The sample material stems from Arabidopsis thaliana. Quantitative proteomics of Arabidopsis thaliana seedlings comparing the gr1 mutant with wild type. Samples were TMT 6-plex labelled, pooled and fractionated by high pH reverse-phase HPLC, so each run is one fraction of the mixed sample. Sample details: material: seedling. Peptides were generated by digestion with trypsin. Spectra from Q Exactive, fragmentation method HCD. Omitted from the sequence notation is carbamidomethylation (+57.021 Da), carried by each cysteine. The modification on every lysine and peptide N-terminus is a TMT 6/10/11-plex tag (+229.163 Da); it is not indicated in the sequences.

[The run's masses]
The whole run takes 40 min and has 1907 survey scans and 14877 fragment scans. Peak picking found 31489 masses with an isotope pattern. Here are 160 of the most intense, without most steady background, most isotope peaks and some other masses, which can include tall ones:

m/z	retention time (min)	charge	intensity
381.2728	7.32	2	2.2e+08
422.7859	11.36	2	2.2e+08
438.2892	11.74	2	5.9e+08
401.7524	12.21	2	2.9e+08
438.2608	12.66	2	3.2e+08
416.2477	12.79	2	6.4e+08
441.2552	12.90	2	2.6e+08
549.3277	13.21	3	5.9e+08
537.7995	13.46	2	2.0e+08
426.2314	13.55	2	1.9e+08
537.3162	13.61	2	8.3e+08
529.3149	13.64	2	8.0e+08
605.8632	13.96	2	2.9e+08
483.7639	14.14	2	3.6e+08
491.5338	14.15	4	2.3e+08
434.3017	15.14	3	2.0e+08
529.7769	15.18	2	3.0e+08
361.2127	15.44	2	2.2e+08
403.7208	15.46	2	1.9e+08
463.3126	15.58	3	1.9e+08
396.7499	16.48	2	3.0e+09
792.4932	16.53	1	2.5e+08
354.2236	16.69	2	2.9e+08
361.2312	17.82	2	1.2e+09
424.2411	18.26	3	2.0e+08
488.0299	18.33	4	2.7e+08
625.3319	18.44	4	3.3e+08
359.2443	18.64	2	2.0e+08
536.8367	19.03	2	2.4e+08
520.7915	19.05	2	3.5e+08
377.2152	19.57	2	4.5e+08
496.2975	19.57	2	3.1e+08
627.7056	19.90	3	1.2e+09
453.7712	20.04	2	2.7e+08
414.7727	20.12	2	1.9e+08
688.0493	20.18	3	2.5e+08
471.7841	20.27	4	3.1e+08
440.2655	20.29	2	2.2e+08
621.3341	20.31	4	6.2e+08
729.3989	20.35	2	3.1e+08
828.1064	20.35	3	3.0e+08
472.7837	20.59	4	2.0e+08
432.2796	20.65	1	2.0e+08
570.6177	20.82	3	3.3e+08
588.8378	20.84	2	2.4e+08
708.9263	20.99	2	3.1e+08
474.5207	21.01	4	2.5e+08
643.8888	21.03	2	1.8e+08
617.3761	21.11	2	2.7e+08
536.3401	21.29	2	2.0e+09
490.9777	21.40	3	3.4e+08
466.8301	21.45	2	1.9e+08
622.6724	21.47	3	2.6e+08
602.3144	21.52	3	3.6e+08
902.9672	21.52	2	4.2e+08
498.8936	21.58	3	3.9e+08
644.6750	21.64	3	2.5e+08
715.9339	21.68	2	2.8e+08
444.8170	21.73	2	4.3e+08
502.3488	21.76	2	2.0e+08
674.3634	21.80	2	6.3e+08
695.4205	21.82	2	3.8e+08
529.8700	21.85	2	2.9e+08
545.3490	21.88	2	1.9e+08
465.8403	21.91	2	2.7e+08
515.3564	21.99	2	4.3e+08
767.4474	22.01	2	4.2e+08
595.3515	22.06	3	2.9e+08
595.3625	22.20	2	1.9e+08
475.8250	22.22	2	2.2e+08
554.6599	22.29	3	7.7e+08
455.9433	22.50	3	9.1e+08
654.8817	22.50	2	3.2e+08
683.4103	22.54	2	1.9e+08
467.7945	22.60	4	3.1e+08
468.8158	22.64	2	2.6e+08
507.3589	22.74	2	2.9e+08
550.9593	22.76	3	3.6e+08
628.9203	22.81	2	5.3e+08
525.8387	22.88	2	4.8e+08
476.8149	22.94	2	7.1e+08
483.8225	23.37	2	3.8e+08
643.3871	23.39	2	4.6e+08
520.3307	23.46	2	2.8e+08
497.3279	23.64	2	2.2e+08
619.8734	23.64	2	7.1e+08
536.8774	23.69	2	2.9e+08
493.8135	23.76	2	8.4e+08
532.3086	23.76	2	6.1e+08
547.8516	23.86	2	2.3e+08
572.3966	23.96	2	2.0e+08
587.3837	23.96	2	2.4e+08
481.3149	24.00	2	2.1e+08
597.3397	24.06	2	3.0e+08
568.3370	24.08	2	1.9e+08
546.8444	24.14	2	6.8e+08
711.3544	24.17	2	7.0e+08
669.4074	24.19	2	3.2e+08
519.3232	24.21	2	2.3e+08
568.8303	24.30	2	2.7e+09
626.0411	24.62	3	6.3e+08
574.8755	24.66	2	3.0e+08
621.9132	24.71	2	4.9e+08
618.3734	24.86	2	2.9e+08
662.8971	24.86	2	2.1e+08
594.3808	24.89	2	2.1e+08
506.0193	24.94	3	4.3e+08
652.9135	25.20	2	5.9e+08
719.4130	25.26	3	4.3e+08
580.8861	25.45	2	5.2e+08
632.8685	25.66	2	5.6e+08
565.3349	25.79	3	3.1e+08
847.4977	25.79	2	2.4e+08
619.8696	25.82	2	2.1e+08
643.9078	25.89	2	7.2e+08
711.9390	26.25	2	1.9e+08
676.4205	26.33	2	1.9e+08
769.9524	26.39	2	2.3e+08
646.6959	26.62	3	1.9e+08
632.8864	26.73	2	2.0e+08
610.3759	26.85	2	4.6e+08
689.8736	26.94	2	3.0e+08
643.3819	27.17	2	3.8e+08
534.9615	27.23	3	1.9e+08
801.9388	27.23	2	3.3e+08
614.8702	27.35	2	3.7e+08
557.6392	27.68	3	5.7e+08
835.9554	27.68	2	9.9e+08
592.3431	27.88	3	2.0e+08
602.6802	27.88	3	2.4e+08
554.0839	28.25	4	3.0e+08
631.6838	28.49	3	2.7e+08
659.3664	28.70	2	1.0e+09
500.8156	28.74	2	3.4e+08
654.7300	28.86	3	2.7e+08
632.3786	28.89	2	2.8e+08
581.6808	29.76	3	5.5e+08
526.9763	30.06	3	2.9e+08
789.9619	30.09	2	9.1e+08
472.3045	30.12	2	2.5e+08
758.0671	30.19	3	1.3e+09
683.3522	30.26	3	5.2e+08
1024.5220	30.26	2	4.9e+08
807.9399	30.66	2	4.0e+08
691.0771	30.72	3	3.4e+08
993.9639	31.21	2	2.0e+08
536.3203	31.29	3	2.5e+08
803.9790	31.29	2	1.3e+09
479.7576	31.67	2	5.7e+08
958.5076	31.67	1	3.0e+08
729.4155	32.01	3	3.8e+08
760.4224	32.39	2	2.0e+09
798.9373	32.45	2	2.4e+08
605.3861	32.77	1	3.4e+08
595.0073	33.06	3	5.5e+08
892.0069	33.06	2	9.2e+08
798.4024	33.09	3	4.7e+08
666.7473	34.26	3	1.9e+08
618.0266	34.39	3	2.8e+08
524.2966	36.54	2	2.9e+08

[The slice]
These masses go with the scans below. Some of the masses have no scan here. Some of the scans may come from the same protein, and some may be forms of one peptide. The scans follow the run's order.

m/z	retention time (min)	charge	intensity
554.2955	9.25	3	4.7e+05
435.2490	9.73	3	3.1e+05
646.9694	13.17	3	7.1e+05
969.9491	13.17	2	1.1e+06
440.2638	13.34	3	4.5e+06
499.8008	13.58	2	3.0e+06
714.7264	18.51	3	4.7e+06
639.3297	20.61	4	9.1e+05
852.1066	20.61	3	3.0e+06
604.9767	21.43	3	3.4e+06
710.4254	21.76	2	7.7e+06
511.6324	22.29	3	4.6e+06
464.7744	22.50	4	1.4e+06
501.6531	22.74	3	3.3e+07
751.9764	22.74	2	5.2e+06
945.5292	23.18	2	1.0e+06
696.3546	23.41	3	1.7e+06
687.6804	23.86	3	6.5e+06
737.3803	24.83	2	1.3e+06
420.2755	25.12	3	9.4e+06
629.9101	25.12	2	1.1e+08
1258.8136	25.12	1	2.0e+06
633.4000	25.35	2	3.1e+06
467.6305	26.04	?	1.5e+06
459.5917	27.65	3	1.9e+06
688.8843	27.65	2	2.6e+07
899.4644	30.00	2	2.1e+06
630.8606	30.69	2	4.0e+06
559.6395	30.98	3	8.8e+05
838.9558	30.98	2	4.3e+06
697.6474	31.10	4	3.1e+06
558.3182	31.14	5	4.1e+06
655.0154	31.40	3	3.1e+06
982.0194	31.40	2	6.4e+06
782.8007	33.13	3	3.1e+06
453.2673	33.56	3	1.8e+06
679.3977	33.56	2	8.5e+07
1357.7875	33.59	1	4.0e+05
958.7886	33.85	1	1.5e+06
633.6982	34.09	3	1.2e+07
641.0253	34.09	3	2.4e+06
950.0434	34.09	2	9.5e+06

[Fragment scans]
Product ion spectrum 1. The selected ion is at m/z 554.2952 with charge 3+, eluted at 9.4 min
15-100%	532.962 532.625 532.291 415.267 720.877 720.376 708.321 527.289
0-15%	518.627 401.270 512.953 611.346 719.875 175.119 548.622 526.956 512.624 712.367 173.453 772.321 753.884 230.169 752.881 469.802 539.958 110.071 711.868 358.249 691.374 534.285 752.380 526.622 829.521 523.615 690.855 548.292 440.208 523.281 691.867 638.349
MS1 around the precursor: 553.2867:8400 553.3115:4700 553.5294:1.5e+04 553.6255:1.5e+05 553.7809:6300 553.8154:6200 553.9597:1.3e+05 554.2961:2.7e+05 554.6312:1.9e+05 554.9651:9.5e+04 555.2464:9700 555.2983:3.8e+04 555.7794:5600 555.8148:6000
Peaks accounted for: no ion series assigned
Possible identities: no peptide assigned

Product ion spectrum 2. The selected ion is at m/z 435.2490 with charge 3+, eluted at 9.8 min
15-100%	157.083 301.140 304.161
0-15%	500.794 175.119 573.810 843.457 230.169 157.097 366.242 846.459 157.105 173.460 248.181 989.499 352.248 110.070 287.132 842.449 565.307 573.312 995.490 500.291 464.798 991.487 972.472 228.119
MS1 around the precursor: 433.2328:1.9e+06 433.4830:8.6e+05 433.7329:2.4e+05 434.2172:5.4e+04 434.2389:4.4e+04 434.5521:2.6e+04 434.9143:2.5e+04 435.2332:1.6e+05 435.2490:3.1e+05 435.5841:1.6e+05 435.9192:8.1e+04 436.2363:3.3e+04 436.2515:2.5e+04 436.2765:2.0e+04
Peaks accounted for: 175.119 -> y(1) +R, 304.161 -> y(2) +E, 287.132 -> y(5) 2+ +PGD, 366.242 -> b(3) 2+ +GSK, 500.794 -> b(6) 2+ +PGD, 565.307 -> b(7) 2+ +E, 230.169 -> whole tag
Possible identities:
- GSKPGDER 30%
- anything else 70%

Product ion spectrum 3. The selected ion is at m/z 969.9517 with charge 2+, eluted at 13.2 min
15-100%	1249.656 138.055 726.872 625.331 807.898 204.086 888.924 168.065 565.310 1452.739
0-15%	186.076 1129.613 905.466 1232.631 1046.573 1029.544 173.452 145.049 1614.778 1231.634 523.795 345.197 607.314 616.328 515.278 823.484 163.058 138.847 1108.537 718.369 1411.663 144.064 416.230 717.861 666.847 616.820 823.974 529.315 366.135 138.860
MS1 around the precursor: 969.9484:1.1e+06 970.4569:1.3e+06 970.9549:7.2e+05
Peaks accounted for: 345.197 -> b(1) +D, 416.230 -> b(2) +A, 529.315 -> b(3) +L, 138.055 -> HexNAc fragment, 144.064 -> HexNAc fragment, 168.065 -> HexNAc-2H2O, 186.076 -> HexNAc-H2O, 204.086 -> HexNAc, 366.135 -> HexHexNAc, 523.795 -> Y0 2+, 625.331 -> Y1 2+, 726.872 -> Y2 2+, 807.898 -> Y3 2+, 888.924 -> Y4 2+, 1046.573 -> Y0, 1249.656 -> Y1, 1452.739 -> Y2, 1614.778 -> Y3
Possible identities:
- DALN(HexNAc2Hex3)ATGR 90%

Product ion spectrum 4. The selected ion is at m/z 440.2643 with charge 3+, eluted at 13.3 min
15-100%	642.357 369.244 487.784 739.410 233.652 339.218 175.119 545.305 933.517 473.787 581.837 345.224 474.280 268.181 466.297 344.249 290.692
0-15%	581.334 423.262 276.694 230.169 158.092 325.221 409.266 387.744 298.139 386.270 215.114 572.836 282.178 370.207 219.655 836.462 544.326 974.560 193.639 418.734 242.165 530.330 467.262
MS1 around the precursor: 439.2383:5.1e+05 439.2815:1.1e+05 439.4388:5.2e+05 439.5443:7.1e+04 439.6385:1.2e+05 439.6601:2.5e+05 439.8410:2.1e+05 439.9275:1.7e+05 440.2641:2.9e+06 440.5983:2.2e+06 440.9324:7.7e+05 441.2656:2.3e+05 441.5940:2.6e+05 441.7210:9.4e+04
Peaks accounted for: 175.119 -> y(1) +R, 345.224 -> y(3) +IG, 545.305 -> y(5) +AE, 642.357 -> y(6) +P, 739.410 -> y(7) +P, 370.207 -> y(7) 2+, 836.462 -> y(8) +P, 418.734 -> y(8) 2+, 933.517 -> y(9) +P, 467.262 -> y(9) 2+, 386.270 -> b(1) +R, 193.639 -> b(1) 2+, 242.165 -> b(2) 2+ +P, 290.692 -> b(3) 2+ +P, 339.218 -> b(4) 2+ +P, 387.744 -> b(5) 2+ +P, 423.262 -> b(6) 2+ +A, 974.560 -> b(7) +E, 487.784 -> b(7) 2+, 544.326 -> b(8) 2+ +I, 572.836 -> b(9) 2+ +G, 158.092 -> y(1)-NH3, 215.114 -> y(2)-NH3, 466.297 -> b(2)-NH3, 233.652 -> b(2)-NH3 2+, 282.178 -> b(3)-NH3 2+, 298.139 -> int PAE, 230.169 -> whole tag
Possible identities:
- RPPPPAEIGR 99%

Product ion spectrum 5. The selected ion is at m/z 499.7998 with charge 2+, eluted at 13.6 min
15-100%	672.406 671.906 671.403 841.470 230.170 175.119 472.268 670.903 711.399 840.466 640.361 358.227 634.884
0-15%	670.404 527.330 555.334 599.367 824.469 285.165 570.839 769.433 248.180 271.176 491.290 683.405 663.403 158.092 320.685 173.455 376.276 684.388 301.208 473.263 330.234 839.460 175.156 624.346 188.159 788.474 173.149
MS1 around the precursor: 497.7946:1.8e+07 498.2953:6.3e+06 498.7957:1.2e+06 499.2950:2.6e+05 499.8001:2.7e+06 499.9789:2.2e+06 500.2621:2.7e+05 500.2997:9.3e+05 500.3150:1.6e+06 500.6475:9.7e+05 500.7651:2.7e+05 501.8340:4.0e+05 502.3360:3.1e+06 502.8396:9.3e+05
Peaks accounted for: 175.119 -> y(1) +R, 527.330 -> y(5), 358.227 -> b(1) +Q, 472.268 -> b(2) +N, 640.361 -> b(4) +PA, 711.399 -> b(5) +A, 158.092 -> y(1)-NH3, 271.176 -> y(2)-NH3, 624.346 -> y(6)-NH3, 330.234 -> a(1), 683.405 -> a(5), 491.290 -> precursor-NH3 2+, 230.170 -> whole tag
Possible identities:
- QNPAALR 85%
- anything else 15%

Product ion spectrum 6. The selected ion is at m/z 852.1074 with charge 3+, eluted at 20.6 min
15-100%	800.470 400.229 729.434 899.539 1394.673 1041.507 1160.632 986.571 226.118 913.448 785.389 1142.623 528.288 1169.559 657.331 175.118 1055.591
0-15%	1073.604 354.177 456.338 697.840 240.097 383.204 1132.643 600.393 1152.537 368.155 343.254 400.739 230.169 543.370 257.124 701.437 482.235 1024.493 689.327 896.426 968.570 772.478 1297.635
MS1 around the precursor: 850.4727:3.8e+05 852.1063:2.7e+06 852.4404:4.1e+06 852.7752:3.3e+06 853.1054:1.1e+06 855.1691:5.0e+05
Peaks accounted for: 175.118 -> y(1) +R, 400.229 -> y(3) +PQ, 528.288 -> y(4) +Q, 657.331 -> y(5) +E, 785.389 -> y(6) +Q, 913.448 -> y(7) +Q, 1041.507 -> y(8) +Q, 1169.559 -> y(9) +Q, 1297.635 -> y(10) +Q, 1394.673 -> y(11) +P, 697.840 -> y(11) 2+, 343.254 -> b(1) +L, 456.338 -> b(2) +L, 543.370 -> b(3) +S, 600.393 -> b(4) +G, 729.434 -> b(5) +E, 800.470 -> b(6) +A, 899.539 -> b(7) +V, 986.571 -> b(8) +S, 1073.604 -> b(9) +S, 1160.632 -> b(10) +S, 383.204 -> y(3)-NH3, 896.426 -> y(7)-NH3, 1152.537 -> y(9)-NH3, 689.327 -> y(11)-NH3 2+, 1055.591 -> b(9)-H2O, 1142.623 -> b(10)-H2O, 701.437 -> a(5), 772.478 -> a(6), 1132.643 -> a(10), 226.118 -> int PQ, 257.124 -> int QQ, 354.177 -> int PQQ, 482.235 -> int PQQQ, 230.169 -> whole tag
Possible identities:
- LLSGEAVSSSPQQQQQEQPQR 99%

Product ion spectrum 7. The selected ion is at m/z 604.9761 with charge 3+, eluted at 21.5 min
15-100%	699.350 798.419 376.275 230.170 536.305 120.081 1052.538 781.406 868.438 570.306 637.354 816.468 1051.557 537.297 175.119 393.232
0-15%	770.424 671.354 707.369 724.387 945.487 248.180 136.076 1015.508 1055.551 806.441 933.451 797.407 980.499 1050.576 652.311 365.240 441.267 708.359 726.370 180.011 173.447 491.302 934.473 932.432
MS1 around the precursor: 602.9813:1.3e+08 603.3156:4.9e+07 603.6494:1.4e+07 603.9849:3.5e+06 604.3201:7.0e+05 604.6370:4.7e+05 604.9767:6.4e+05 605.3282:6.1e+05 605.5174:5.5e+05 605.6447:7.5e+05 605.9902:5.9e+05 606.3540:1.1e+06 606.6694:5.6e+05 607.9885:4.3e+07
Peaks accounted for: 376.275 -> y(1) +K, 536.305 -> y(2) +C, 637.354 -> y(3) +T, 724.387 -> y(4) +S, 781.406 -> y(5) +G, 868.438 -> y(6) +S, 1015.508 -> y(7) +F, 441.267 -> b(3) +GPG, 570.306 -> b(4) +E, 699.350 -> b(5) +E, 798.419 -> b(6) +V, 945.487 -> b(7) +F, 671.354 -> a(5), 770.424 -> a(6), 120.081 -> imm F, 230.170 -> whole tag
Possible identities:
- GPGEEVFSGSTCK 99%

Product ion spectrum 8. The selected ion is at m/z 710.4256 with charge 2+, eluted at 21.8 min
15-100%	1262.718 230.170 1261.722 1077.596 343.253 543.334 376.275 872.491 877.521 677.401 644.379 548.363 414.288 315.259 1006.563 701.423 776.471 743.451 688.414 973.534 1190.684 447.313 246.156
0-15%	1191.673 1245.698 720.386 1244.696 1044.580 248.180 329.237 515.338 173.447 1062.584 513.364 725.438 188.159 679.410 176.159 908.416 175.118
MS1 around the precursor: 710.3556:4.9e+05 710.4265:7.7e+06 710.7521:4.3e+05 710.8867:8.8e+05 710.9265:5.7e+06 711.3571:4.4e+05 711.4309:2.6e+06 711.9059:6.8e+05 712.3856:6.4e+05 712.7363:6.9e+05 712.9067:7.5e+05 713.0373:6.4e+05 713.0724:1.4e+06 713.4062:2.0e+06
Peaks accounted for: 376.275 -> y(1) +K, 447.313 -> y(2) +A, 548.363 -> y(3) +T, 677.401 -> y(4) +E, 776.471 -> y(5) +V, 877.521 -> y(6) +T, 1006.563 -> y(7) +E, 1077.596 -> y(8) +A, 343.253 -> b(1) +L, 414.288 -> b(2) +A, 543.334 -> b(3) +E, 644.379 -> b(4) +T, 743.451 -> b(5) +V, 872.491 -> b(6) +E, 973.534 -> b(7) +T, 1044.580 -> b(8) +A, 725.438 -> b(5)-H2O, 315.259 -> a(1), 515.338 -> a(3), 701.423 -> precursor-H2O 2+, 230.170 -> whole tag
Possible identities:
- LAETVETAK 99%

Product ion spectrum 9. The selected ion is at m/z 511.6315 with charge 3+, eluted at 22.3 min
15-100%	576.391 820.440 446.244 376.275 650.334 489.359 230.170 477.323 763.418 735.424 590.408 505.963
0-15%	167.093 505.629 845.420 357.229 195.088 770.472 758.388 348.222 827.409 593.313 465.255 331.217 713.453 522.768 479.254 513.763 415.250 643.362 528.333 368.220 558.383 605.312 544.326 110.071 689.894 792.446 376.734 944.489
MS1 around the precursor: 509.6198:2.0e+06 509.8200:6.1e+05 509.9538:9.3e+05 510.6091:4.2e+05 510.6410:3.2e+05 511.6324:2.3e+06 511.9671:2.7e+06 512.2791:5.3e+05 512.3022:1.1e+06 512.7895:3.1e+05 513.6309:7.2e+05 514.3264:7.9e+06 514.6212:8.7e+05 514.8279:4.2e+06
Peaks accounted for: 376.275 -> y(1) +K, 489.359 -> y(2) +I, 576.391 -> y(3) +S, 713.453 -> y(4) +H, 357.229 -> y(4) 2+, 770.472 -> y(5) +G, 544.326 -> y(8) 2+ +FGI, 331.217 -> b(1) +T, 446.244 -> b(2) +N(deam), 593.313 -> b(3) +F, 650.334 -> b(4) +G, 763.418 -> b(5) +I, 820.440 -> b(6) +G, 479.254 -> b(7) 2+ +H, 522.768 -> b(8) 2+ +S, 558.383 -> y(3)-H2O, 348.222 -> y(4)-H2O 2+, 376.734 -> y(5)-H2O 2+, 513.763 -> b(8)-H2O 2+, 735.424 -> a(5), 792.446 -> a(6), 505.629 -> precursor-H2O 3+, 167.093 -> int GH-CO, 195.088 -> int GH, 110.071 -> imm H, 230.170 -> whole tag, 505.963 -> precursor-H2O 3+ 13C
Possible identities:
- TN(deam)FGIGHSIK 99%

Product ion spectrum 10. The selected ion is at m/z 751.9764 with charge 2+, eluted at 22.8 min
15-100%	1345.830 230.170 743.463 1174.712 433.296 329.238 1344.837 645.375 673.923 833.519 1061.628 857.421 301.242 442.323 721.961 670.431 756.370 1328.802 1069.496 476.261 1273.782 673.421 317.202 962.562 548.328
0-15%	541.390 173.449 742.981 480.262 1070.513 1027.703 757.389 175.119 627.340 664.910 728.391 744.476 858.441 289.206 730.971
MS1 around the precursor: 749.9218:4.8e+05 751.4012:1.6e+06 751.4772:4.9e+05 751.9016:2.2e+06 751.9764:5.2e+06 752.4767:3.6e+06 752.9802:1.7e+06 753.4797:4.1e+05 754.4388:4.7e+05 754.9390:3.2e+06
Peaks accounted for: 175.119 -> y(1) +R, 476.261 -> y(4) +PFG, 833.519 -> y(5) +K, 962.562 -> y(6) +E, 1061.628 -> y(7) +V, 1174.712 -> y(8) +I, 329.238 -> b(1) +V, 442.323 -> b(2) +I, 541.390 -> b(3) +V, 670.431 -> b(4) +E, 301.242 -> a(1), 743.463 -> precursor-NH3 2+, 230.170 -> whole tag
Possible identities:
- VIVEKPFGR 99%

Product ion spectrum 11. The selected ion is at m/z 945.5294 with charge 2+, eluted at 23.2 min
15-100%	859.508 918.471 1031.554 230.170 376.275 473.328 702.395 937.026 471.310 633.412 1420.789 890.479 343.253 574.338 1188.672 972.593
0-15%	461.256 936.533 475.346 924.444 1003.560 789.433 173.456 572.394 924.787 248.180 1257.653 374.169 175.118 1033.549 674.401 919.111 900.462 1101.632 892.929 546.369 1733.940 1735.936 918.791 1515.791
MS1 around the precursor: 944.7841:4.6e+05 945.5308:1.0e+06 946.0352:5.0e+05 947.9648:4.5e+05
Peaks accounted for: 376.275 -> y(1) +K, 475.346 -> y(2) +V, 633.412 -> y(4) +SA, 859.508 -> y(6) +PE, 972.593 -> y(7) +I, 1101.632 -> y(8) +E, 1188.672 -> y(9) +S, 461.256 -> b(3) +GSS, 574.338 -> b(4) +L, 702.395 -> b(5) +Q, 789.433 -> b(6) +S, 918.471 -> b(7) +E, 1031.554 -> b(8) +I, 1257.653 -> b(10) +PE, 900.462 -> b(7)-H2O, 674.401 -> a(5), 890.479 -> a(7), 1003.560 -> a(8), 936.533 -> precursor-H2O 2+, 937.026 -> precursor-NH3 2+, 230.170 -> whole tag
Possible identities:
- GSSLQSEIPESAVK 99%

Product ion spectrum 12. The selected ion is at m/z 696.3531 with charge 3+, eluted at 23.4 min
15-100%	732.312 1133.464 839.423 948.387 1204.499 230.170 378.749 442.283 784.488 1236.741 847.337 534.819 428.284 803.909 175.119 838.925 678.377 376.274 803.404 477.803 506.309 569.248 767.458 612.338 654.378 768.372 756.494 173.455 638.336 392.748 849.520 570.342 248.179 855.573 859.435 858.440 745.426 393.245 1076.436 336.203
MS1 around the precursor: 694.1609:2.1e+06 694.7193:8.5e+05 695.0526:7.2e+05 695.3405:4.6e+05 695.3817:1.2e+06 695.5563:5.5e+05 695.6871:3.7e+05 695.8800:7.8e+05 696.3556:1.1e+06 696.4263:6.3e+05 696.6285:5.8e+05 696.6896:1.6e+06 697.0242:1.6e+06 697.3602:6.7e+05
Peaks accounted for: 175.119 -> y(1) +R, 569.248 -> y(4) +SCF, 732.312 -> y(5) +Y, 847.337 -> y(6) +D, 948.387 -> y(7) +T, 1076.436 -> y(9) +GA, 1133.464 -> y(10) +G, 1204.499 -> y(11) +A, 336.203 -> b(4) 2+, 784.488 -> b(5) +L, 392.748 -> b(5) 2+, 442.283 -> b(6) 2+ +V, 477.803 -> b(7) 2+ +A, 506.309 -> b(8) 2+ +G, 534.819 -> b(9) 2+ +G, 570.342 -> b(10) 2+ +A, 678.377 -> b(12) 2+ +TD, 654.378 -> b(4)-NH3, 767.458 -> b(5)-NH3, 756.494 -> a(5), 230.170 -> whole tag
Possible identities:
- RVEGLVAGGATDYSCFR 99%

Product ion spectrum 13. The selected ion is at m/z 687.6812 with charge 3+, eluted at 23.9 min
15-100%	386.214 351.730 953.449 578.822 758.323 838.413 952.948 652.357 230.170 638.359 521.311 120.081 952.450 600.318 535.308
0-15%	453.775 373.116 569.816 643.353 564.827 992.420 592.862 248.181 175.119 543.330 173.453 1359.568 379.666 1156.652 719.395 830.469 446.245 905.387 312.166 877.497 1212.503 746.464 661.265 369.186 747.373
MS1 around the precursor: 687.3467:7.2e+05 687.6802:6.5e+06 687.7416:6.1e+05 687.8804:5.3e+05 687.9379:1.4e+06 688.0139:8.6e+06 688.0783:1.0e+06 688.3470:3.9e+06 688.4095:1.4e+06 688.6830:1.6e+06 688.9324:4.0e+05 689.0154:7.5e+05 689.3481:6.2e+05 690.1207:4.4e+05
Peaks accounted for: 175.119 -> y(1) +R, 386.214 -> y(4) +GPG, 661.265 -> y(6) +CD, 758.323 -> y(7) +P, 379.666 -> y(7) 2+, 905.387 -> y(8) +F, 992.420 -> y(9) +S, 1212.503 -> y(11) +GY, 1359.568 -> y(12) +F, 351.730 -> b(2) 2+ +KD, 453.775 -> b(4) 2+ +FG, 535.308 -> b(5) 2+ +Y, 578.822 -> b(6) 2+ +S, 652.357 -> b(7) 2+ +F, 838.413 -> b(10) 2+ +PCD, 312.166 -> y(3)-NH3, 369.186 -> y(4)-NH3, 569.816 -> b(6)-H2O 2+, 643.353 -> b(7)-H2O 2+, 373.116 -> int PCD, 120.081 -> imm F, 230.170 -> whole tag
Possible identities:
- KDFGYSFPCDGPGR 99%

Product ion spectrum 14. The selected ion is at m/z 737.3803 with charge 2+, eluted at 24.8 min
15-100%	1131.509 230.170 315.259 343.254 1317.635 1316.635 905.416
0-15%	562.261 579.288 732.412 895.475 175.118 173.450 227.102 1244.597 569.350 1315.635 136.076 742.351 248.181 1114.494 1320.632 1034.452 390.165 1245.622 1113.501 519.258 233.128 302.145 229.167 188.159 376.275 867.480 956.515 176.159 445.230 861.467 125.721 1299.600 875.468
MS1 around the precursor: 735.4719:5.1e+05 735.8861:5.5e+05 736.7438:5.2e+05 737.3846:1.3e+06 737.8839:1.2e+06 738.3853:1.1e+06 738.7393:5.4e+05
Peaks accounted for: 175.118 -> y(1) +R, 579.288 -> y(5), 742.351 -> y(6) +Y, 905.416 -> y(7) +Y, 1034.452 -> y(8) +E, 1131.509 -> y(9) +P, 343.254 -> b(1) +I, 569.350 -> b(3) +PE, 732.412 -> b(4) +Y, 895.475 -> b(5) +Y, 302.145 -> y(3)-NH3, 562.261 -> y(5)-NH3, 1113.501 -> y(9)-H2O, 315.259 -> a(1), 867.480 -> a(5), 227.102 -> int PE, 390.165 -> int PEY, 136.076 -> imm Y, 230.170 -> whole tag
Possible identities:
- IPEYYPYGSR 99%

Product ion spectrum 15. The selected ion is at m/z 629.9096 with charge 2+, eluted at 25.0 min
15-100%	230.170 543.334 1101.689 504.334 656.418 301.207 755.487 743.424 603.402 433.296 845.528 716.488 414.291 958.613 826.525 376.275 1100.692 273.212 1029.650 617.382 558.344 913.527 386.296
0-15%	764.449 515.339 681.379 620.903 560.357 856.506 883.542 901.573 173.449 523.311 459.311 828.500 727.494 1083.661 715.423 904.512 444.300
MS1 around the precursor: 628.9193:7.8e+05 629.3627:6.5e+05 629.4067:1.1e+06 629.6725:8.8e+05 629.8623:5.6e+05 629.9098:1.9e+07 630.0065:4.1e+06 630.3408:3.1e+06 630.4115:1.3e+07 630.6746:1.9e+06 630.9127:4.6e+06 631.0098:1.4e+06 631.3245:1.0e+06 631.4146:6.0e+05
Peaks accounted for: 376.275 -> y(1) +K, 433.296 -> y(2) +G, 504.334 -> y(3) +A, 603.402 -> y(4) +V, 716.488 -> y(5) +L, 845.528 -> y(6) +E, 958.613 -> y(7) +I, 301.207 -> b(1) +A, 414.291 -> b(2) +I, 543.334 -> b(3) +E, 656.418 -> b(4) +L, 755.487 -> b(5) +V, 826.525 -> b(6) +A, 883.542 -> b(7) +G, 828.500 -> y(6)-NH3, 273.212 -> a(1), 386.296 -> a(2), 515.339 -> a(3), 727.494 -> a(5), 620.903 -> precursor-H2O 2+, 230.170 -> whole tag
Possible identities:
- AIELVAGK 99%

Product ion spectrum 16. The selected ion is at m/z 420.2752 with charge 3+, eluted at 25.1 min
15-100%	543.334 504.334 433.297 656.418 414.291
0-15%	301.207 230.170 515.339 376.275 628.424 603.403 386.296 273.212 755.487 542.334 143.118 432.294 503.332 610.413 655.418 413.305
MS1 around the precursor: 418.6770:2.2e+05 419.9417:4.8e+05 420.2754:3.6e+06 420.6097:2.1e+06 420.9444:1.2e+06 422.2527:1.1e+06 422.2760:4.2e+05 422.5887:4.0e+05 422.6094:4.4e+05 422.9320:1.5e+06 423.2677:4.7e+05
The same neutral mass as scan 15, at another charge and at about the same time. Shared peaks include that scan's b(2), b(3), b(4), b(5), y(1), y(2), y(3) and y(4).
Peaks accounted for: 376.275 -> y(1) +K, 433.297 -> y(2) +G, 504.334 -> y(3) +A, 603.403 -> y(4) +V, 301.207 -> b(1) +A, 414.291 -> b(2) +I, 543.334 -> b(3) +E, 656.418 -> b(4) +L, 755.487 -> b(5) +V, 273.212 -> a(1), 386.296 -> a(2), 515.339 -> a(3), 628.424 -> a(4), 230.170 -> whole tag
Possible identities:
- AIELVAGK 99%

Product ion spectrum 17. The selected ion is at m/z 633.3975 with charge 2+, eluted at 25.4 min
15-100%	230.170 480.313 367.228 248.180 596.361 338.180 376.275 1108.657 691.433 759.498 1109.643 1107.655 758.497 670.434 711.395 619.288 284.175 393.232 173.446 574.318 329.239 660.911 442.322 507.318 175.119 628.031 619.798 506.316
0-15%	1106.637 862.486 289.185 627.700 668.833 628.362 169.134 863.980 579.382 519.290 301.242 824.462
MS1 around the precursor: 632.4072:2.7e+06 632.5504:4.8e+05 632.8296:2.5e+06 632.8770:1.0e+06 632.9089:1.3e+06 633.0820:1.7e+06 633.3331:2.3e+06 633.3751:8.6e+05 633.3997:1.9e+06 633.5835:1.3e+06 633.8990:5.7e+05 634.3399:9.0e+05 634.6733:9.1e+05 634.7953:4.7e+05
Peaks accounted for: 376.275 -> y(1) +K, 596.361 -> y(3) +GY, 824.462 -> y(5) +DL, 329.239 -> b(1) +V, 442.322 -> b(2) +I, 670.434 -> b(4) +DL, 691.433 -> y(4)-H2O, 301.242 -> a(1), 230.170 -> whole tag
Possible identities:
- VIDLGYK 20%
- VLDLGYK 20%
- anything else 60%
I/L variants: identical fragment masses.

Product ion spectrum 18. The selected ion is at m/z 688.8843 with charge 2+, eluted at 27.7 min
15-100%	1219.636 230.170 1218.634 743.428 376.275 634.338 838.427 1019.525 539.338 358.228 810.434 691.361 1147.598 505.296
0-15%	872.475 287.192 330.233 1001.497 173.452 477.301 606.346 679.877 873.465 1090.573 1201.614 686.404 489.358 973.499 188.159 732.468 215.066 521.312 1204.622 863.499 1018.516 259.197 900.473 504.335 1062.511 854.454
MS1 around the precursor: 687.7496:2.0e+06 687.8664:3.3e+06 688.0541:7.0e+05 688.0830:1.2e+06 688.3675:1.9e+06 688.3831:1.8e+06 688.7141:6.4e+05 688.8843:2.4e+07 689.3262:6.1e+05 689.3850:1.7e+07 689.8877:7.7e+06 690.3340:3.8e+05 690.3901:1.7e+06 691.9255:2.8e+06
Peaks accounted for: 376.275 -> y(1) +K, 539.338 -> y(2) +Y, 686.404 -> y(3) +F, 743.428 -> y(4) +G, 872.475 -> y(5) +E, 1090.573 -> y(7) +AF, 287.192 -> b(1) +G, 358.228 -> b(2) +A, 505.296 -> b(3) +F, 634.338 -> b(4) +E, 691.361 -> b(5) +G, 838.427 -> b(6) +F, 1001.497 -> b(7) +Y, 854.454 -> y(5)-H2O, 259.197 -> a(1), 330.233 -> a(2), 477.301 -> a(3), 606.346 -> a(4), 810.434 -> a(6), 973.499 -> a(7), 679.877 -> precursor-H2O 2+, 230.170 -> whole tag
Possible identities:
- GAFEGFYK 99%

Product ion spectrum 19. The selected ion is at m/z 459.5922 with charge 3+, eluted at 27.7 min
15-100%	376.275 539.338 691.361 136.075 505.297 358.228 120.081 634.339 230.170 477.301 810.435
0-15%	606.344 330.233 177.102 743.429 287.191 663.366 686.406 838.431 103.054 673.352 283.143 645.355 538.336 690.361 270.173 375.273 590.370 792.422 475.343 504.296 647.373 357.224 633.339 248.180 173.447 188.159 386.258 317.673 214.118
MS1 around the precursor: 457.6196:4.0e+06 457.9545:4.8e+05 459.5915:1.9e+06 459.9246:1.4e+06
The same neutral mass as scan 18, at another charge and at about the same time. Recurring here: scan 18's b(3), b(4), b(5), b(6), y(1), y(2), y(3) and y(4).
Peaks accounted for: 376.275 -> y(1) +K, 539.338 -> y(2) +Y, 270.173 -> y(2) 2+, 686.406 -> y(3) +F, 743.429 -> y(4) +G, 287.191 -> b(1) +G, 358.228 -> b(2) +A, 505.297 -> b(3) +F, 634.339 -> b(4) +E, 691.361 -> b(5) +G, 838.431 -> b(6) +F, 673.352 -> b(5)-H2O, 330.233 -> a(2), 477.301 -> a(3), 606.344 -> a(4), 663.366 -> a(5), 810.435 -> a(6), 120.081 -> imm F, 136.075 -> imm Y, 230.170 -> whole tag
Possible identities:
- GAFEGFYK 99%

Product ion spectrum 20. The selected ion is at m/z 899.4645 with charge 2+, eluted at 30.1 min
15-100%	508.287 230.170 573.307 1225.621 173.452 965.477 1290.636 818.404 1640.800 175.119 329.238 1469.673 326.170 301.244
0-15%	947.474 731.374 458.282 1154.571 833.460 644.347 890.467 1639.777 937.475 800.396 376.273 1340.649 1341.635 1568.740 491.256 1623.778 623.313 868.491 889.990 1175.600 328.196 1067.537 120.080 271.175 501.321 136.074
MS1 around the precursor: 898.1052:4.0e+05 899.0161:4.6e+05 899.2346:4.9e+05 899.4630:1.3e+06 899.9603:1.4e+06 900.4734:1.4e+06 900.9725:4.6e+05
Peaks accounted for: 175.119 -> y(1) +R, 508.287 -> y(4) +YGI, 623.313 -> y(5) +D, 833.460 -> y(7) +PL, 1067.537 -> y(9) +SF, 1154.571 -> y(10) +S, 1225.621 -> y(11) +A, 1340.649 -> y(12) +D, 1469.673 -> y(13) +E, 329.238 -> b(1) +V, 458.282 -> b(2) +E, 573.307 -> b(3) +D, 644.347 -> b(4) +A, 731.374 -> b(5) +S, 818.404 -> b(6) +S, 965.477 -> b(7) +F, 1175.600 -> b(9) +PL, 1290.636 -> b(10) +D, 271.175 -> y(2)-NH3, 328.196 -> y(3)-NH3, 491.256 -> y(4)-NH3, 800.396 -> b(6)-H2O, 947.474 -> b(7)-H2O, 301.244 -> a(1), 937.475 -> a(7), 890.467 -> precursor-H2O 2+, 326.170 -> int PLD, 120.080 -> imm F, 136.074 -> imm Y, 230.170 -> whole tag
Possible identities:
- VEDASSFPLDYGIR 99%

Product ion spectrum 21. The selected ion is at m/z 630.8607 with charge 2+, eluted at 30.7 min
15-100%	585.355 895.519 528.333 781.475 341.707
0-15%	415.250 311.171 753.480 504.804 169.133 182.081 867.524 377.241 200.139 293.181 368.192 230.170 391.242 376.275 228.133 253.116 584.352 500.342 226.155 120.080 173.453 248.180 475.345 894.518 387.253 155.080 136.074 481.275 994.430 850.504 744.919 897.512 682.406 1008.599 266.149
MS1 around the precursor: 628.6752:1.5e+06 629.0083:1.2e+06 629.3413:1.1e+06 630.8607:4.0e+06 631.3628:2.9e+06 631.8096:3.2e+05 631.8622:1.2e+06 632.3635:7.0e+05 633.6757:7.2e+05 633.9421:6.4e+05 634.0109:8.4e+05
Peaks accounted for: 182.081 -> y(1) +Y, 253.116 -> y(2) +A, 415.250 -> b(3) +GGA, 528.333 -> b(4) +L, 585.355 -> b(5) +G, 682.406 -> b(6) +P, 781.475 -> b(7) +V, 895.519 -> b(8) +N, 1008.599 -> b(9) +I, 387.253 -> a(3), 500.342 -> a(4), 753.480 -> a(7), 867.524 -> a(8), 155.080 -> int GP, 200.139 -> int NI-CO, 228.133 -> int NI, 311.171 -> int PVN, 368.192 -> int GPVN, 136.074 -> imm Y, 230.170 -> whole tag
Possible identities:
- GGALGPVNIAY 99%

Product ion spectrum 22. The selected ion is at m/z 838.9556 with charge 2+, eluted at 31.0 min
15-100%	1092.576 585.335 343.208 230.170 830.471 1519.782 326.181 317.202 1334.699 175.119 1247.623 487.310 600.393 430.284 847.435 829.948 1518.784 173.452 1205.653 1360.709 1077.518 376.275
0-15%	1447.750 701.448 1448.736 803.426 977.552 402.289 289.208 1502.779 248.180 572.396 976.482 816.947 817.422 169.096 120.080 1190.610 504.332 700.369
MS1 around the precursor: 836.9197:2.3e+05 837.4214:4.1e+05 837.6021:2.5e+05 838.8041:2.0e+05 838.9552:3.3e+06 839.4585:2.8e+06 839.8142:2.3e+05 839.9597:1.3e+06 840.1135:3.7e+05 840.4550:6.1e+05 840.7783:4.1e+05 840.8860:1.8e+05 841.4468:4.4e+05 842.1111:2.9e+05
Peaks accounted for: 175.119 -> y(1) +R, 343.208 -> y(3) +PA, 585.335 -> y(5) +IE, 700.369 -> y(6) +D, 847.435 -> y(7) +F, 976.482 -> y(8) +E, 1077.518 -> y(9) +T, 1190.610 -> y(10) +L, 1247.623 -> y(11) +G, 1360.709 -> y(12) +L, 317.202 -> b(1) +S, 430.284 -> b(2) +L, 487.310 -> b(3) +G, 600.393 -> b(4) +L, 701.448 -> b(5) +T, 830.471 -> b(6) +E, 977.552 -> b(7) +F, 1092.576 -> b(8) +D, 1205.653 -> b(9) +I, 1334.699 -> b(10) +E, 1502.779 -> b(12) +PA, 326.181 -> y(3)-NH3, 289.208 -> a(1), 402.289 -> a(2), 572.396 -> a(4), 829.948 -> precursor-H2O 2+, 169.096 -> int PA, 120.080 -> imm F, 230.170 -> whole tag
Possible identities:
- SLGLTEFDIEPAR 99%

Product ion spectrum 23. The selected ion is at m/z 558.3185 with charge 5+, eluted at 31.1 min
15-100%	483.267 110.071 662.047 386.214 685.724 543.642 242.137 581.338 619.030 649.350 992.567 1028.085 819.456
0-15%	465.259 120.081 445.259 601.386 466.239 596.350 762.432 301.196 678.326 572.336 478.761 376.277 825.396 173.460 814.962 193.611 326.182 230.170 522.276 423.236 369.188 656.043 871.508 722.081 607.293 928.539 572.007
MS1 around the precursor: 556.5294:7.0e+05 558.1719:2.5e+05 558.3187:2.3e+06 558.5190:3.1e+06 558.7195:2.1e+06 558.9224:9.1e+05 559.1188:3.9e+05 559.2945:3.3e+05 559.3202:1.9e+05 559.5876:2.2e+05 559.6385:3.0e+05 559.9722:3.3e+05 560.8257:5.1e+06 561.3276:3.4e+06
Peaks accounted for: 386.214 -> y(4), 193.611 -> y(4) 2+, 483.267 -> y(5) +P, 242.137 -> y(5) 2+, 596.350 -> y(6) +I, 445.259 -> b(2) +TN, 649.350 -> b(4) +FG, 762.432 -> b(5) +I, 819.456 -> b(6) +G, 478.761 -> b(7) 2+ +H, 522.276 -> b(8) 2+ +S, 814.962 -> b(11) 2+ +IKD, 543.642 -> b(11) 3+, 871.508 -> b(12) 2+ +L, 581.338 -> b(12) 3+, 619.030 -> b(13) 3+ +L, 992.567 -> b(14) 2+ +E, 662.047 -> b(14) 3+, 1028.085 -> b(15) 2+ +A, 685.724 -> b(15) 3+, 369.188 -> y(4)-NH3, 466.239 -> y(5)-NH3, 110.071 -> imm H, 120.081 -> imm F, 230.170 -> whole tag
Possible identities:
- TNFGIGHSIKDLLEAHIPPGGR 99%

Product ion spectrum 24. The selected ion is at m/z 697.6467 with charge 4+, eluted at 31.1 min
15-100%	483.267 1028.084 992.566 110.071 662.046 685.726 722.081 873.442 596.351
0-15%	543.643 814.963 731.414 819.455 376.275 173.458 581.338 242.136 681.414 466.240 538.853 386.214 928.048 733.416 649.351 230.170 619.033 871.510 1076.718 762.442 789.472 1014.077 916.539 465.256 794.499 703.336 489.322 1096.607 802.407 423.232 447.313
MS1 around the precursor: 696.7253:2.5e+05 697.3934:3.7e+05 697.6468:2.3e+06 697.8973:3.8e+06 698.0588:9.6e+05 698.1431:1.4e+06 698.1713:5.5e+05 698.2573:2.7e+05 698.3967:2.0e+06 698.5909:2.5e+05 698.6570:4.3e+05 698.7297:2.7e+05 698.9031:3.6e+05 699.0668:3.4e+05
Same neutral mass as scan 23, at another charge and at about the same time. Shared peaks include scan 23's b(14) 2+, b(14) 3+, b(15) 2+, b(15) 3+, y(4), y(5), y(5) 2+ and y(6).
Peaks accounted for: 386.214 -> y(4), 483.267 -> y(5) +P, 242.136 -> y(5) 2+, 596.351 -> y(6) +I, 733.416 -> y(7) +H, 916.539 -> y(15) 2+, 649.351 -> b(4), 762.442 -> b(5) +I, 819.455 -> b(6) +G, 814.963 -> b(11) 2+, 543.643 -> b(11) 3+, 871.510 -> b(12) 2+ +L, 581.338 -> b(12) 3+, 928.048 -> b(13) 2+ +L, 619.033 -> b(13) 3+, 992.566 -> b(14) 2+ +E, 662.046 -> b(14) 3+, 1028.084 -> b(15) 2+ +A, 685.726 -> b(15) 3+, 1096.607 -> b(16) 2+ +H, 731.414 -> b(16) 3+, 466.240 -> y(5)-NH3, 110.071 -> imm H, 230.170 -> whole tag
Possible identities:
- TNFGIGHSIKDLLEAHIPPGGR 99%

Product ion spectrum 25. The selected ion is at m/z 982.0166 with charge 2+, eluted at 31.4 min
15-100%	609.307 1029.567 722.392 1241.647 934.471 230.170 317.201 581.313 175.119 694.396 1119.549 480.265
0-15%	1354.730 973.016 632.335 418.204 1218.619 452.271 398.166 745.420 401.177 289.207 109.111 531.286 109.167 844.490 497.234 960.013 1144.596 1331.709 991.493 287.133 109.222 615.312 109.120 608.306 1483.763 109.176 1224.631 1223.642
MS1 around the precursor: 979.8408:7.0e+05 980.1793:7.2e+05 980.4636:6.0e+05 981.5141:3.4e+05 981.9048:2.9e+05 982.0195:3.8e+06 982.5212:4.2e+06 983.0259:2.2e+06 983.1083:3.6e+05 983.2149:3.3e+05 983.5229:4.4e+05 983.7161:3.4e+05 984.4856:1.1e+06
Peaks accounted for: 175.119 -> y(1) +R, 418.204 -> y(4) +GGE, 531.286 -> y(5) +I, 632.335 -> y(6) +T, 745.420 -> y(7) +I, 844.490 -> y(8) +V, 1029.567 -> y(10) +GQ, 1144.596 -> y(11) +D, 1241.647 -> y(12) +P, 1354.730 -> y(13) +L, 1483.763 -> y(14) +E, 317.201 -> b(1) +S, 480.265 -> b(2) +Y, 609.307 -> b(3) +E, 722.392 -> b(4) +L, 934.471 -> b(6) +PD, 991.493 -> b(7) +G, 1119.549 -> b(8) +Q, 1218.619 -> b(9) +V, 1331.709 -> b(10) +I, 287.133 -> y(2)-NH3, 401.177 -> y(4)-NH3, 615.312 -> y(6)-NH3, 1223.642 -> y(12)-H2O, 1224.631 -> y(12)-NH3, 289.207 -> a(1), 452.271 -> a(2), 581.313 -> a(3), 694.396 -> a(4), 973.016 -> precursor-H2O 2+, 398.166 -> int PDGQ, 497.234 -> int PDGQV, 230.170 -> whole tag
Possible identities:
- SYELPDGQVITIGGER 99%

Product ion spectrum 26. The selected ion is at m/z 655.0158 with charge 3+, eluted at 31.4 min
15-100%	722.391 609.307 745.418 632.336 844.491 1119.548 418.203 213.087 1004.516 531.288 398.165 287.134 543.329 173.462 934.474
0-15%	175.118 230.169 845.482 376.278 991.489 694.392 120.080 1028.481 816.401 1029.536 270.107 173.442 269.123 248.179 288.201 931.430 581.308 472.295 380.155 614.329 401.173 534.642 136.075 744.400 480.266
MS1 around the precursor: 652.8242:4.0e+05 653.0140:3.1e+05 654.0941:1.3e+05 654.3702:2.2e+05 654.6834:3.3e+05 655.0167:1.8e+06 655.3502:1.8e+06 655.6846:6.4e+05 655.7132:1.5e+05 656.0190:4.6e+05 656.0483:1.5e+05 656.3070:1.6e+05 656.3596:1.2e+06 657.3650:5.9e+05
Same neutral mass as scan 25, at another charge and at about the same time. The peaks in common include scan 25's b(7), b(8), y(1), y(4), y(5), y(6), y(7) and y(8).
Peaks accounted for: 175.118 -> y(1) +R, 418.203 -> y(4) +GGE, 531.288 -> y(5) +I, 632.336 -> y(6) +T, 745.418 -> y(7) +I, 844.491 -> y(8) +V, 480.266 -> b(2) +SY, 609.307 -> b(3) +E, 722.391 -> b(4) +L, 934.474 -> b(6) +PD, 991.489 -> b(7) +G, 1119.548 -> b(8) +Q, 287.134 -> y(2)-NH3, 401.173 -> y(4)-NH3, 614.329 -> y(6)-H2O, 581.308 -> a(3), 694.392 -> a(4), 213.087 -> int PD, 270.107 -> int PDG, 398.165 -> int PDGQ, 136.075 -> imm Y, 230.169 -> whole tag
Possible identities:
- SYELPDGQVITIGGER 99%

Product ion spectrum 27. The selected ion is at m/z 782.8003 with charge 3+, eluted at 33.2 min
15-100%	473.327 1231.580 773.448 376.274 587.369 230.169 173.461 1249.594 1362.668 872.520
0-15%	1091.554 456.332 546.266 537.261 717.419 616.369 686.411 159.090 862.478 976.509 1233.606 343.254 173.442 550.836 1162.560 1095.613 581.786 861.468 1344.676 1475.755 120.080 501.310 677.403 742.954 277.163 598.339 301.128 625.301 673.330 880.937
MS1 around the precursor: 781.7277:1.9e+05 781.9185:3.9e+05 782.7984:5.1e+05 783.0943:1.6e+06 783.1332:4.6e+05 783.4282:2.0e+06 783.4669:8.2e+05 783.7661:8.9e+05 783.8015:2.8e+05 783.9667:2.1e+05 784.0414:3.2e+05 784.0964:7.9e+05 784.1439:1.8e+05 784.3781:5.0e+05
Peaks accounted for: 376.274 -> y(1) +K, 862.478 -> y(6), 550.836 -> b(6) 2+, 686.411 -> b(9) 2+ +LSA, 742.954 -> b(10) 2+ +L, 677.403 -> b(9)-H2O 2+, 230.169 -> whole tag
Possible identities:
- GLKDEVLSALSQEAAK 75%
- anything else 25%
Probable co-eluting peptide: LICTGSDDASLIVWNPK/3 at m/z 783.09, with 456.332 -> b(2), 473.327 -> y(2), 587.369 -> y(3), 616.369 -> b(3), 773.448 -> y(4), 861.468 -> b(6), 872.520 -> y(5), 1162.560 -> b(9), 1249.594 -> b(10), 1362.668 -> b(11), 1475.755 -> b(12)

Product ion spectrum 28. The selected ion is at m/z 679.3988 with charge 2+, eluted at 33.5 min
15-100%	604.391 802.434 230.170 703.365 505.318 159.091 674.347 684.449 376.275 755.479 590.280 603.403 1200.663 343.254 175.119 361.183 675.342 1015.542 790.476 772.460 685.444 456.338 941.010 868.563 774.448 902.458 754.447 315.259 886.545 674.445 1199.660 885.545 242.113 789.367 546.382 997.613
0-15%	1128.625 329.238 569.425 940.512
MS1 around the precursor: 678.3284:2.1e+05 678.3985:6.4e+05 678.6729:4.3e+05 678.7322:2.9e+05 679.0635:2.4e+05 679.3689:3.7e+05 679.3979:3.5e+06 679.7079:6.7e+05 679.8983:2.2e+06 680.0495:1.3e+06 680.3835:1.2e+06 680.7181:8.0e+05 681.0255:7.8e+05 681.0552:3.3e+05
Peaks accounted for: 175.119 -> y(1) +R, 361.183 -> y(3) +GE, 674.347 -> y(6) +AIE, 789.367 -> y(7) +D, 902.458 -> y(8) +L, 1015.542 -> y(9) +L, 343.254 -> b(1) +L, 456.338 -> b(2) +L, 569.425 -> b(3) +L, 684.449 -> b(4) +D, 755.479 -> b(5) +A, 868.563 -> b(6) +I, 997.613 -> b(7) +E, 315.259 -> a(1), 230.170 -> whole tag
Possible identities:
- LLLDAIEGER 99%

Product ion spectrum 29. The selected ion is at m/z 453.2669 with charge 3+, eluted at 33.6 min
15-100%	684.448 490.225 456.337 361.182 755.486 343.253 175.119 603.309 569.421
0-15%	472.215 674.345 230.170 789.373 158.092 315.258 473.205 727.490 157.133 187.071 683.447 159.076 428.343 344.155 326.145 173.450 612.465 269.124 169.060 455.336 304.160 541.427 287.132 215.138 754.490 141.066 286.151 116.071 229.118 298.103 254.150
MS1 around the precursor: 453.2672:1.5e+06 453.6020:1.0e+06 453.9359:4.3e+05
The same neutral mass as scan 28, at another charge and at about the same time. Recurring here: scan 28's b(2), b(3), b(4), b(5), y(1), y(3), y(6) and y(7).
Peaks accounted for: 175.119 -> y(1) +R, 304.160 -> y(2) +E, 361.182 -> y(3) +G, 490.225 -> y(4) +E, 603.309 -> y(5) +I, 674.345 -> y(6) +A, 789.373 -> y(7) +D, 343.253 -> b(1) +L, 456.337 -> b(2) +L, 569.421 -> b(3) +L, 684.448 -> b(4) +D, 755.486 -> b(5) +A, 158.092 -> y(1)-NH3, 286.151 -> y(2)-H2O, 287.132 -> y(2)-NH3, 344.155 -> y(3)-NH3, 472.215 -> y(4)-H2O, 315.258 -> a(1), 428.343 -> a(2), 541.427 -> a(3), 727.490 -> a(5), 159.076 -> int DA-CO, 187.071 -> int DA, 229.118 -> int LD, 230.170 -> whole tag
Possible identities:
- LLLDAIEGER 99%

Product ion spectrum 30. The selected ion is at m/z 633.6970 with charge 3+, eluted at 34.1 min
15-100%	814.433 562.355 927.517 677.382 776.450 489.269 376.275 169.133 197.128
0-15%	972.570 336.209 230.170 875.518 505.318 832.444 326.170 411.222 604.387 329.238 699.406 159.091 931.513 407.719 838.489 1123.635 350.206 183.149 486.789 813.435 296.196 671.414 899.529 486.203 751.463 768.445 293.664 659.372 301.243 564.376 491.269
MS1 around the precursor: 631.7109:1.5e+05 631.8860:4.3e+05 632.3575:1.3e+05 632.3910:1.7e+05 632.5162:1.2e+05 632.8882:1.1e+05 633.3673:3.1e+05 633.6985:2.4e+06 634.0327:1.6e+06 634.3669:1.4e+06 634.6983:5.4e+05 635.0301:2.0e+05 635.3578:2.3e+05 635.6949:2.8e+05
Peaks accounted for: 376.275 -> y(1) +K, 562.355 -> y(2) +W, 677.382 -> y(3) +D, 776.450 -> y(4) +V, 875.518 -> y(5) +V, 972.570 -> y(6) +P, 486.789 -> y(6) 2+, 329.238 -> b(1) +V, 489.269 -> b(2) +C, 699.406 -> b(4) +PI, 814.433 -> b(5) +D, 927.517 -> b(6) +L, 1123.635 -> b(8) +PV, 659.372 -> y(3)-H2O, 301.243 -> a(1), 671.414 -> a(4), 169.133 -> int PV-CO, 197.128 -> int PV, 296.196 -> int PVV, 326.170 -> int PID, 411.222 -> int PVVD, 486.203 -> int CPID, 159.091 -> imm W, 230.170 -> whole tag
Possible identities:
- VCPIDLPVVDWK 99%

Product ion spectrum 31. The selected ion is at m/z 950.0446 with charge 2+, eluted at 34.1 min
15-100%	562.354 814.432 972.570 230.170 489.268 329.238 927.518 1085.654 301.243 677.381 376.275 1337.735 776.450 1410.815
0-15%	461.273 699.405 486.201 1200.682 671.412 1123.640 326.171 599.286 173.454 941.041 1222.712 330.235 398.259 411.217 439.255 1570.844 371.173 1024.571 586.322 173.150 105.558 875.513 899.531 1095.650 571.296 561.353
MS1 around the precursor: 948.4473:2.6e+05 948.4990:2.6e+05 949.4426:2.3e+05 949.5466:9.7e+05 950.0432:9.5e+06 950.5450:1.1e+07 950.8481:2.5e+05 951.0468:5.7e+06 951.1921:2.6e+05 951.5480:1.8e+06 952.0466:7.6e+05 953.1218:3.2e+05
Same neutral mass as scan 30, in a different charge state and at about the same time. Shared peaks include that scan's b(6), b(8), y(1), y(2), y(3), y(4), y(5) and y(6).
Peaks accounted for: 376.275 -> y(1) +K, 562.354 -> y(2) +W, 677.381 -> y(3) +D, 776.450 -> y(4) +V, 875.513 -> y(5) +V, 972.570 -> y(6) +P, 1085.654 -> y(7) +L, 1200.682 -> y(8) +D, 1410.815 -> y(10) +PI, 1570.844 -> y(11) +C, 329.238 -> b(1) +V, 489.268 -> b(2) +C, 586.322 -> b(3) +P, 699.405 -> b(4) +I, 814.432 -> b(5) +D, 927.518 -> b(6) +L, 1024.571 -> b(7) +P, 1123.640 -> b(8) +V, 1222.712 -> b(9) +V, 1337.735 -> b(10) +D, 301.243 -> a(1), 461.273 -> a(2), 671.412 -> a(4), 941.041 -> precursor-H2O 2+, 326.171 -> int PID, 371.173 -> int CPI, 439.255 -> int PIDL, 486.201 -> int CPID, 230.170 -> whole tag
Possible identities:
- VCPIDLPVVDWK 99%

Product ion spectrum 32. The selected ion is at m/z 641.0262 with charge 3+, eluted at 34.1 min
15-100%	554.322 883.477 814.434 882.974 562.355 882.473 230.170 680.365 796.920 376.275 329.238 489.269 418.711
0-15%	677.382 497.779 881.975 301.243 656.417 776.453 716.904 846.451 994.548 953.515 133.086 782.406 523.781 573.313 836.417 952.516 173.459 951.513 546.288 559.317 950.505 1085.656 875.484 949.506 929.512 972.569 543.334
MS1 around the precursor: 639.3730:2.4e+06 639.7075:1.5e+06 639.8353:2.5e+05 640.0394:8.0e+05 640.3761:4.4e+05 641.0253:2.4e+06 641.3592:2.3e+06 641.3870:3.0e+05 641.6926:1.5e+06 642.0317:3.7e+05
Relative to scan 31, the neutral mass is about 21.98 Da heavier. Shared peaks include scan 31's b(1), b(2), y(1), y(2), y(3), y(4), y(6) and y(7). Shifted by that mass: scan 31's b(5) to 836.417, b(6) to 949.506.
Peaks accounted for: 376.275 -> y(1) +K, 562.355 -> y(2) +W, 677.382 -> y(3) +D, 776.453 -> y(4) +V, 972.569 -> y(6) +PV, 1085.656 -> y(7) +L, 543.334 -> y(7) 2+, 716.904 -> y(10) 2+ +PID(na), 796.920 -> y(11) 2+ +C, 329.238 -> b(1) +V, 489.269 -> b(2) +C, 836.417 -> b(5) +PID(na), 949.506 -> b(6) +L, 301.243 -> a(1), 230.170 -> whole tag, 950.505 -> b(6) 13C, 951.513 -> b(6) 13C2, 952.516 -> b(6) 13C3
Possible identities:
- VCPIDLPVVDWK + a sodium ion in place of a proton (+21.982 Da) (site open) 90%

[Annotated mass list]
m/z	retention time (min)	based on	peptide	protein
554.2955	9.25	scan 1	not assigned	-
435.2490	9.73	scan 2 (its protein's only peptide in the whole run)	GSKPGDER (only a guess)	MSR1, if the peptide is right (rests on one peptide)
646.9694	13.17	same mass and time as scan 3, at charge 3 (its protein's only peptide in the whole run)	DALN(HexNAc2Hex3)ATGR	AGAL3 (rests on one peptide)
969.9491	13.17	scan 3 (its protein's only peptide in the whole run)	DALN(HexNAc2Hex3)ATGR	AGAL3 (rests on one peptide)
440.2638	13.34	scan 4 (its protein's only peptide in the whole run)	RPPPPAEIGR	ABCG12 (rests on one peptide)
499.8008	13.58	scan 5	QNPAALR	CLASP
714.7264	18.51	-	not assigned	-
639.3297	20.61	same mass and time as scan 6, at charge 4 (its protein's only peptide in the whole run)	LLSGEAVSSSPQQQQQEQPQR	PUX5 (rests on one peptide)
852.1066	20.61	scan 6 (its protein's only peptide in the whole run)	LLSGEAVSSSPQQQQQEQPQR	PUX5 (rests on one peptide)
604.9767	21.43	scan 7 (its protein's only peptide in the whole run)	GPGEEVFSGSTCK	AHA3 (rests on one peptide)
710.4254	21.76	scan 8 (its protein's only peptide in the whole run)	LAETVETAK	Late embryogenesis abundant protein (LEA) family protein (F4J573) (rests on one peptide)
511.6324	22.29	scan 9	TN(deam)FGIGHSIK	psaB
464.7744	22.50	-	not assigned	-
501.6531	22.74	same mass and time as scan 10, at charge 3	VIVEKPFGR	G6PD2 (or a close relative)
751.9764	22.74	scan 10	VIVEKPFGR	G6PD2 (or a close relative)
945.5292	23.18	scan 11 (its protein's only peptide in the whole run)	GSSLQSEIPESAVK	ACA2 (rests on one peptide)
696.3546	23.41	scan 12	RVEGLVAGGATDYSCFR	CLASP
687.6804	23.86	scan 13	KDFGYSFPCDGPGR	psaB
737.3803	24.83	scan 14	IPEYYPYGSR	G6PD2
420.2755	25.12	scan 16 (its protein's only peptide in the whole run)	AIELVAGK	ATHA2-1 (rests on one peptide)
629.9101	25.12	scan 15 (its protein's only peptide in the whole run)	AIELVAGK	ATHA2-1 (rests on one peptide)
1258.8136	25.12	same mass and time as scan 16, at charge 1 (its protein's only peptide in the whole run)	AIELVAGK	ATHA2-1 (rests on one peptide)
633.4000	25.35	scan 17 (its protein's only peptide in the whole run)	VIDLGYK (only a guess)	hypothetical protein (A0A178UTK5), if the peptide is right (rests on one peptide)
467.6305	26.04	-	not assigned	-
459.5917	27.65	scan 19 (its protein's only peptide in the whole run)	GAFEGFYK	QCR9 (rests on one peptide)
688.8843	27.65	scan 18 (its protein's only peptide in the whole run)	GAFEGFYK	QCR9 (rests on one peptide)
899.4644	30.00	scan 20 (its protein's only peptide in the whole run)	VEDASSFPLDYGIR	HPD (rests on one peptide)
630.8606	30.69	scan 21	GGALGPVNIAY	psaB
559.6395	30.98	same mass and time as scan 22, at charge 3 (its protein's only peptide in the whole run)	SLGLTEFDIEPAR	KCS19 (rests on one peptide)
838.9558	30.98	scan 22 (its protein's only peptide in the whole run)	SLGLTEFDIEPAR	KCS19 (rests on one peptide)
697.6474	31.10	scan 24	TNFGIGHSIKDLLEAHIPPGGR	psaB
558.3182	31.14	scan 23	TNFGIGHSIKDLLEAHIPPGGR	psaB
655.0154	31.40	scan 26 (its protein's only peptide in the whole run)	SYELPDGQVITIGGER	ACT11 (rests on one peptide)
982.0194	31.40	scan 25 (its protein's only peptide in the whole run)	SYELPDGQVITIGGER	ACT11 (rests on one peptide)
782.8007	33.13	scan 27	GLKDEVLSALSQEAAK (uncertain)	G6PD2, if the peptide is right
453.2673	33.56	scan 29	LLLDAIEGER	G6PD2 (or a close relative)
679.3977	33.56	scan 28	LLLDAIEGER	G6PD2 (or a close relative)
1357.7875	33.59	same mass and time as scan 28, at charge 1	LLLDAIEGER	G6PD2 (or a close relative)
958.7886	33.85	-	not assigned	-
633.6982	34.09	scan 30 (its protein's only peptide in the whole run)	VCPIDLPVVDWK	ndhI (rests on one peptide)
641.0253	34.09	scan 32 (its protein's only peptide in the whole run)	VCPIDLPVVDWK with a sodium ion in place of a proton (+21.982 Da); the site is not settled	ndhI (rests on one peptide)
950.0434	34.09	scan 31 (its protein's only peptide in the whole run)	VCPIDLPVVDWK	ndhI (rests on one peptide)

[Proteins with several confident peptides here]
- Scans 5 and 12: 2 peptides of CLIP-associated protein (CLASP, Q8RWY6). These scans cover residues 309-325 and 604-610 of its 1439 residues.
- Scans 9, 13, 21, 23 and 24: 4 peptides of Photosystem I P700 chlorophyll a apoprotein A2 (psaB, P56767). These scans cover residues 107-117, 293-314 and 551-564 of its 734 residues.
- Scans 10, 14, 28 and 29: 3 peptides of Glucose-6-phosphate 1-dehydrogenase 2, chloroplastic (G6PD2, Q9FY99). These scans cover residues 249-257, 526-535 and 564-573 of its 596 residues. 2 of the peptides could also come from a close relative. Scan 27 may belong here too.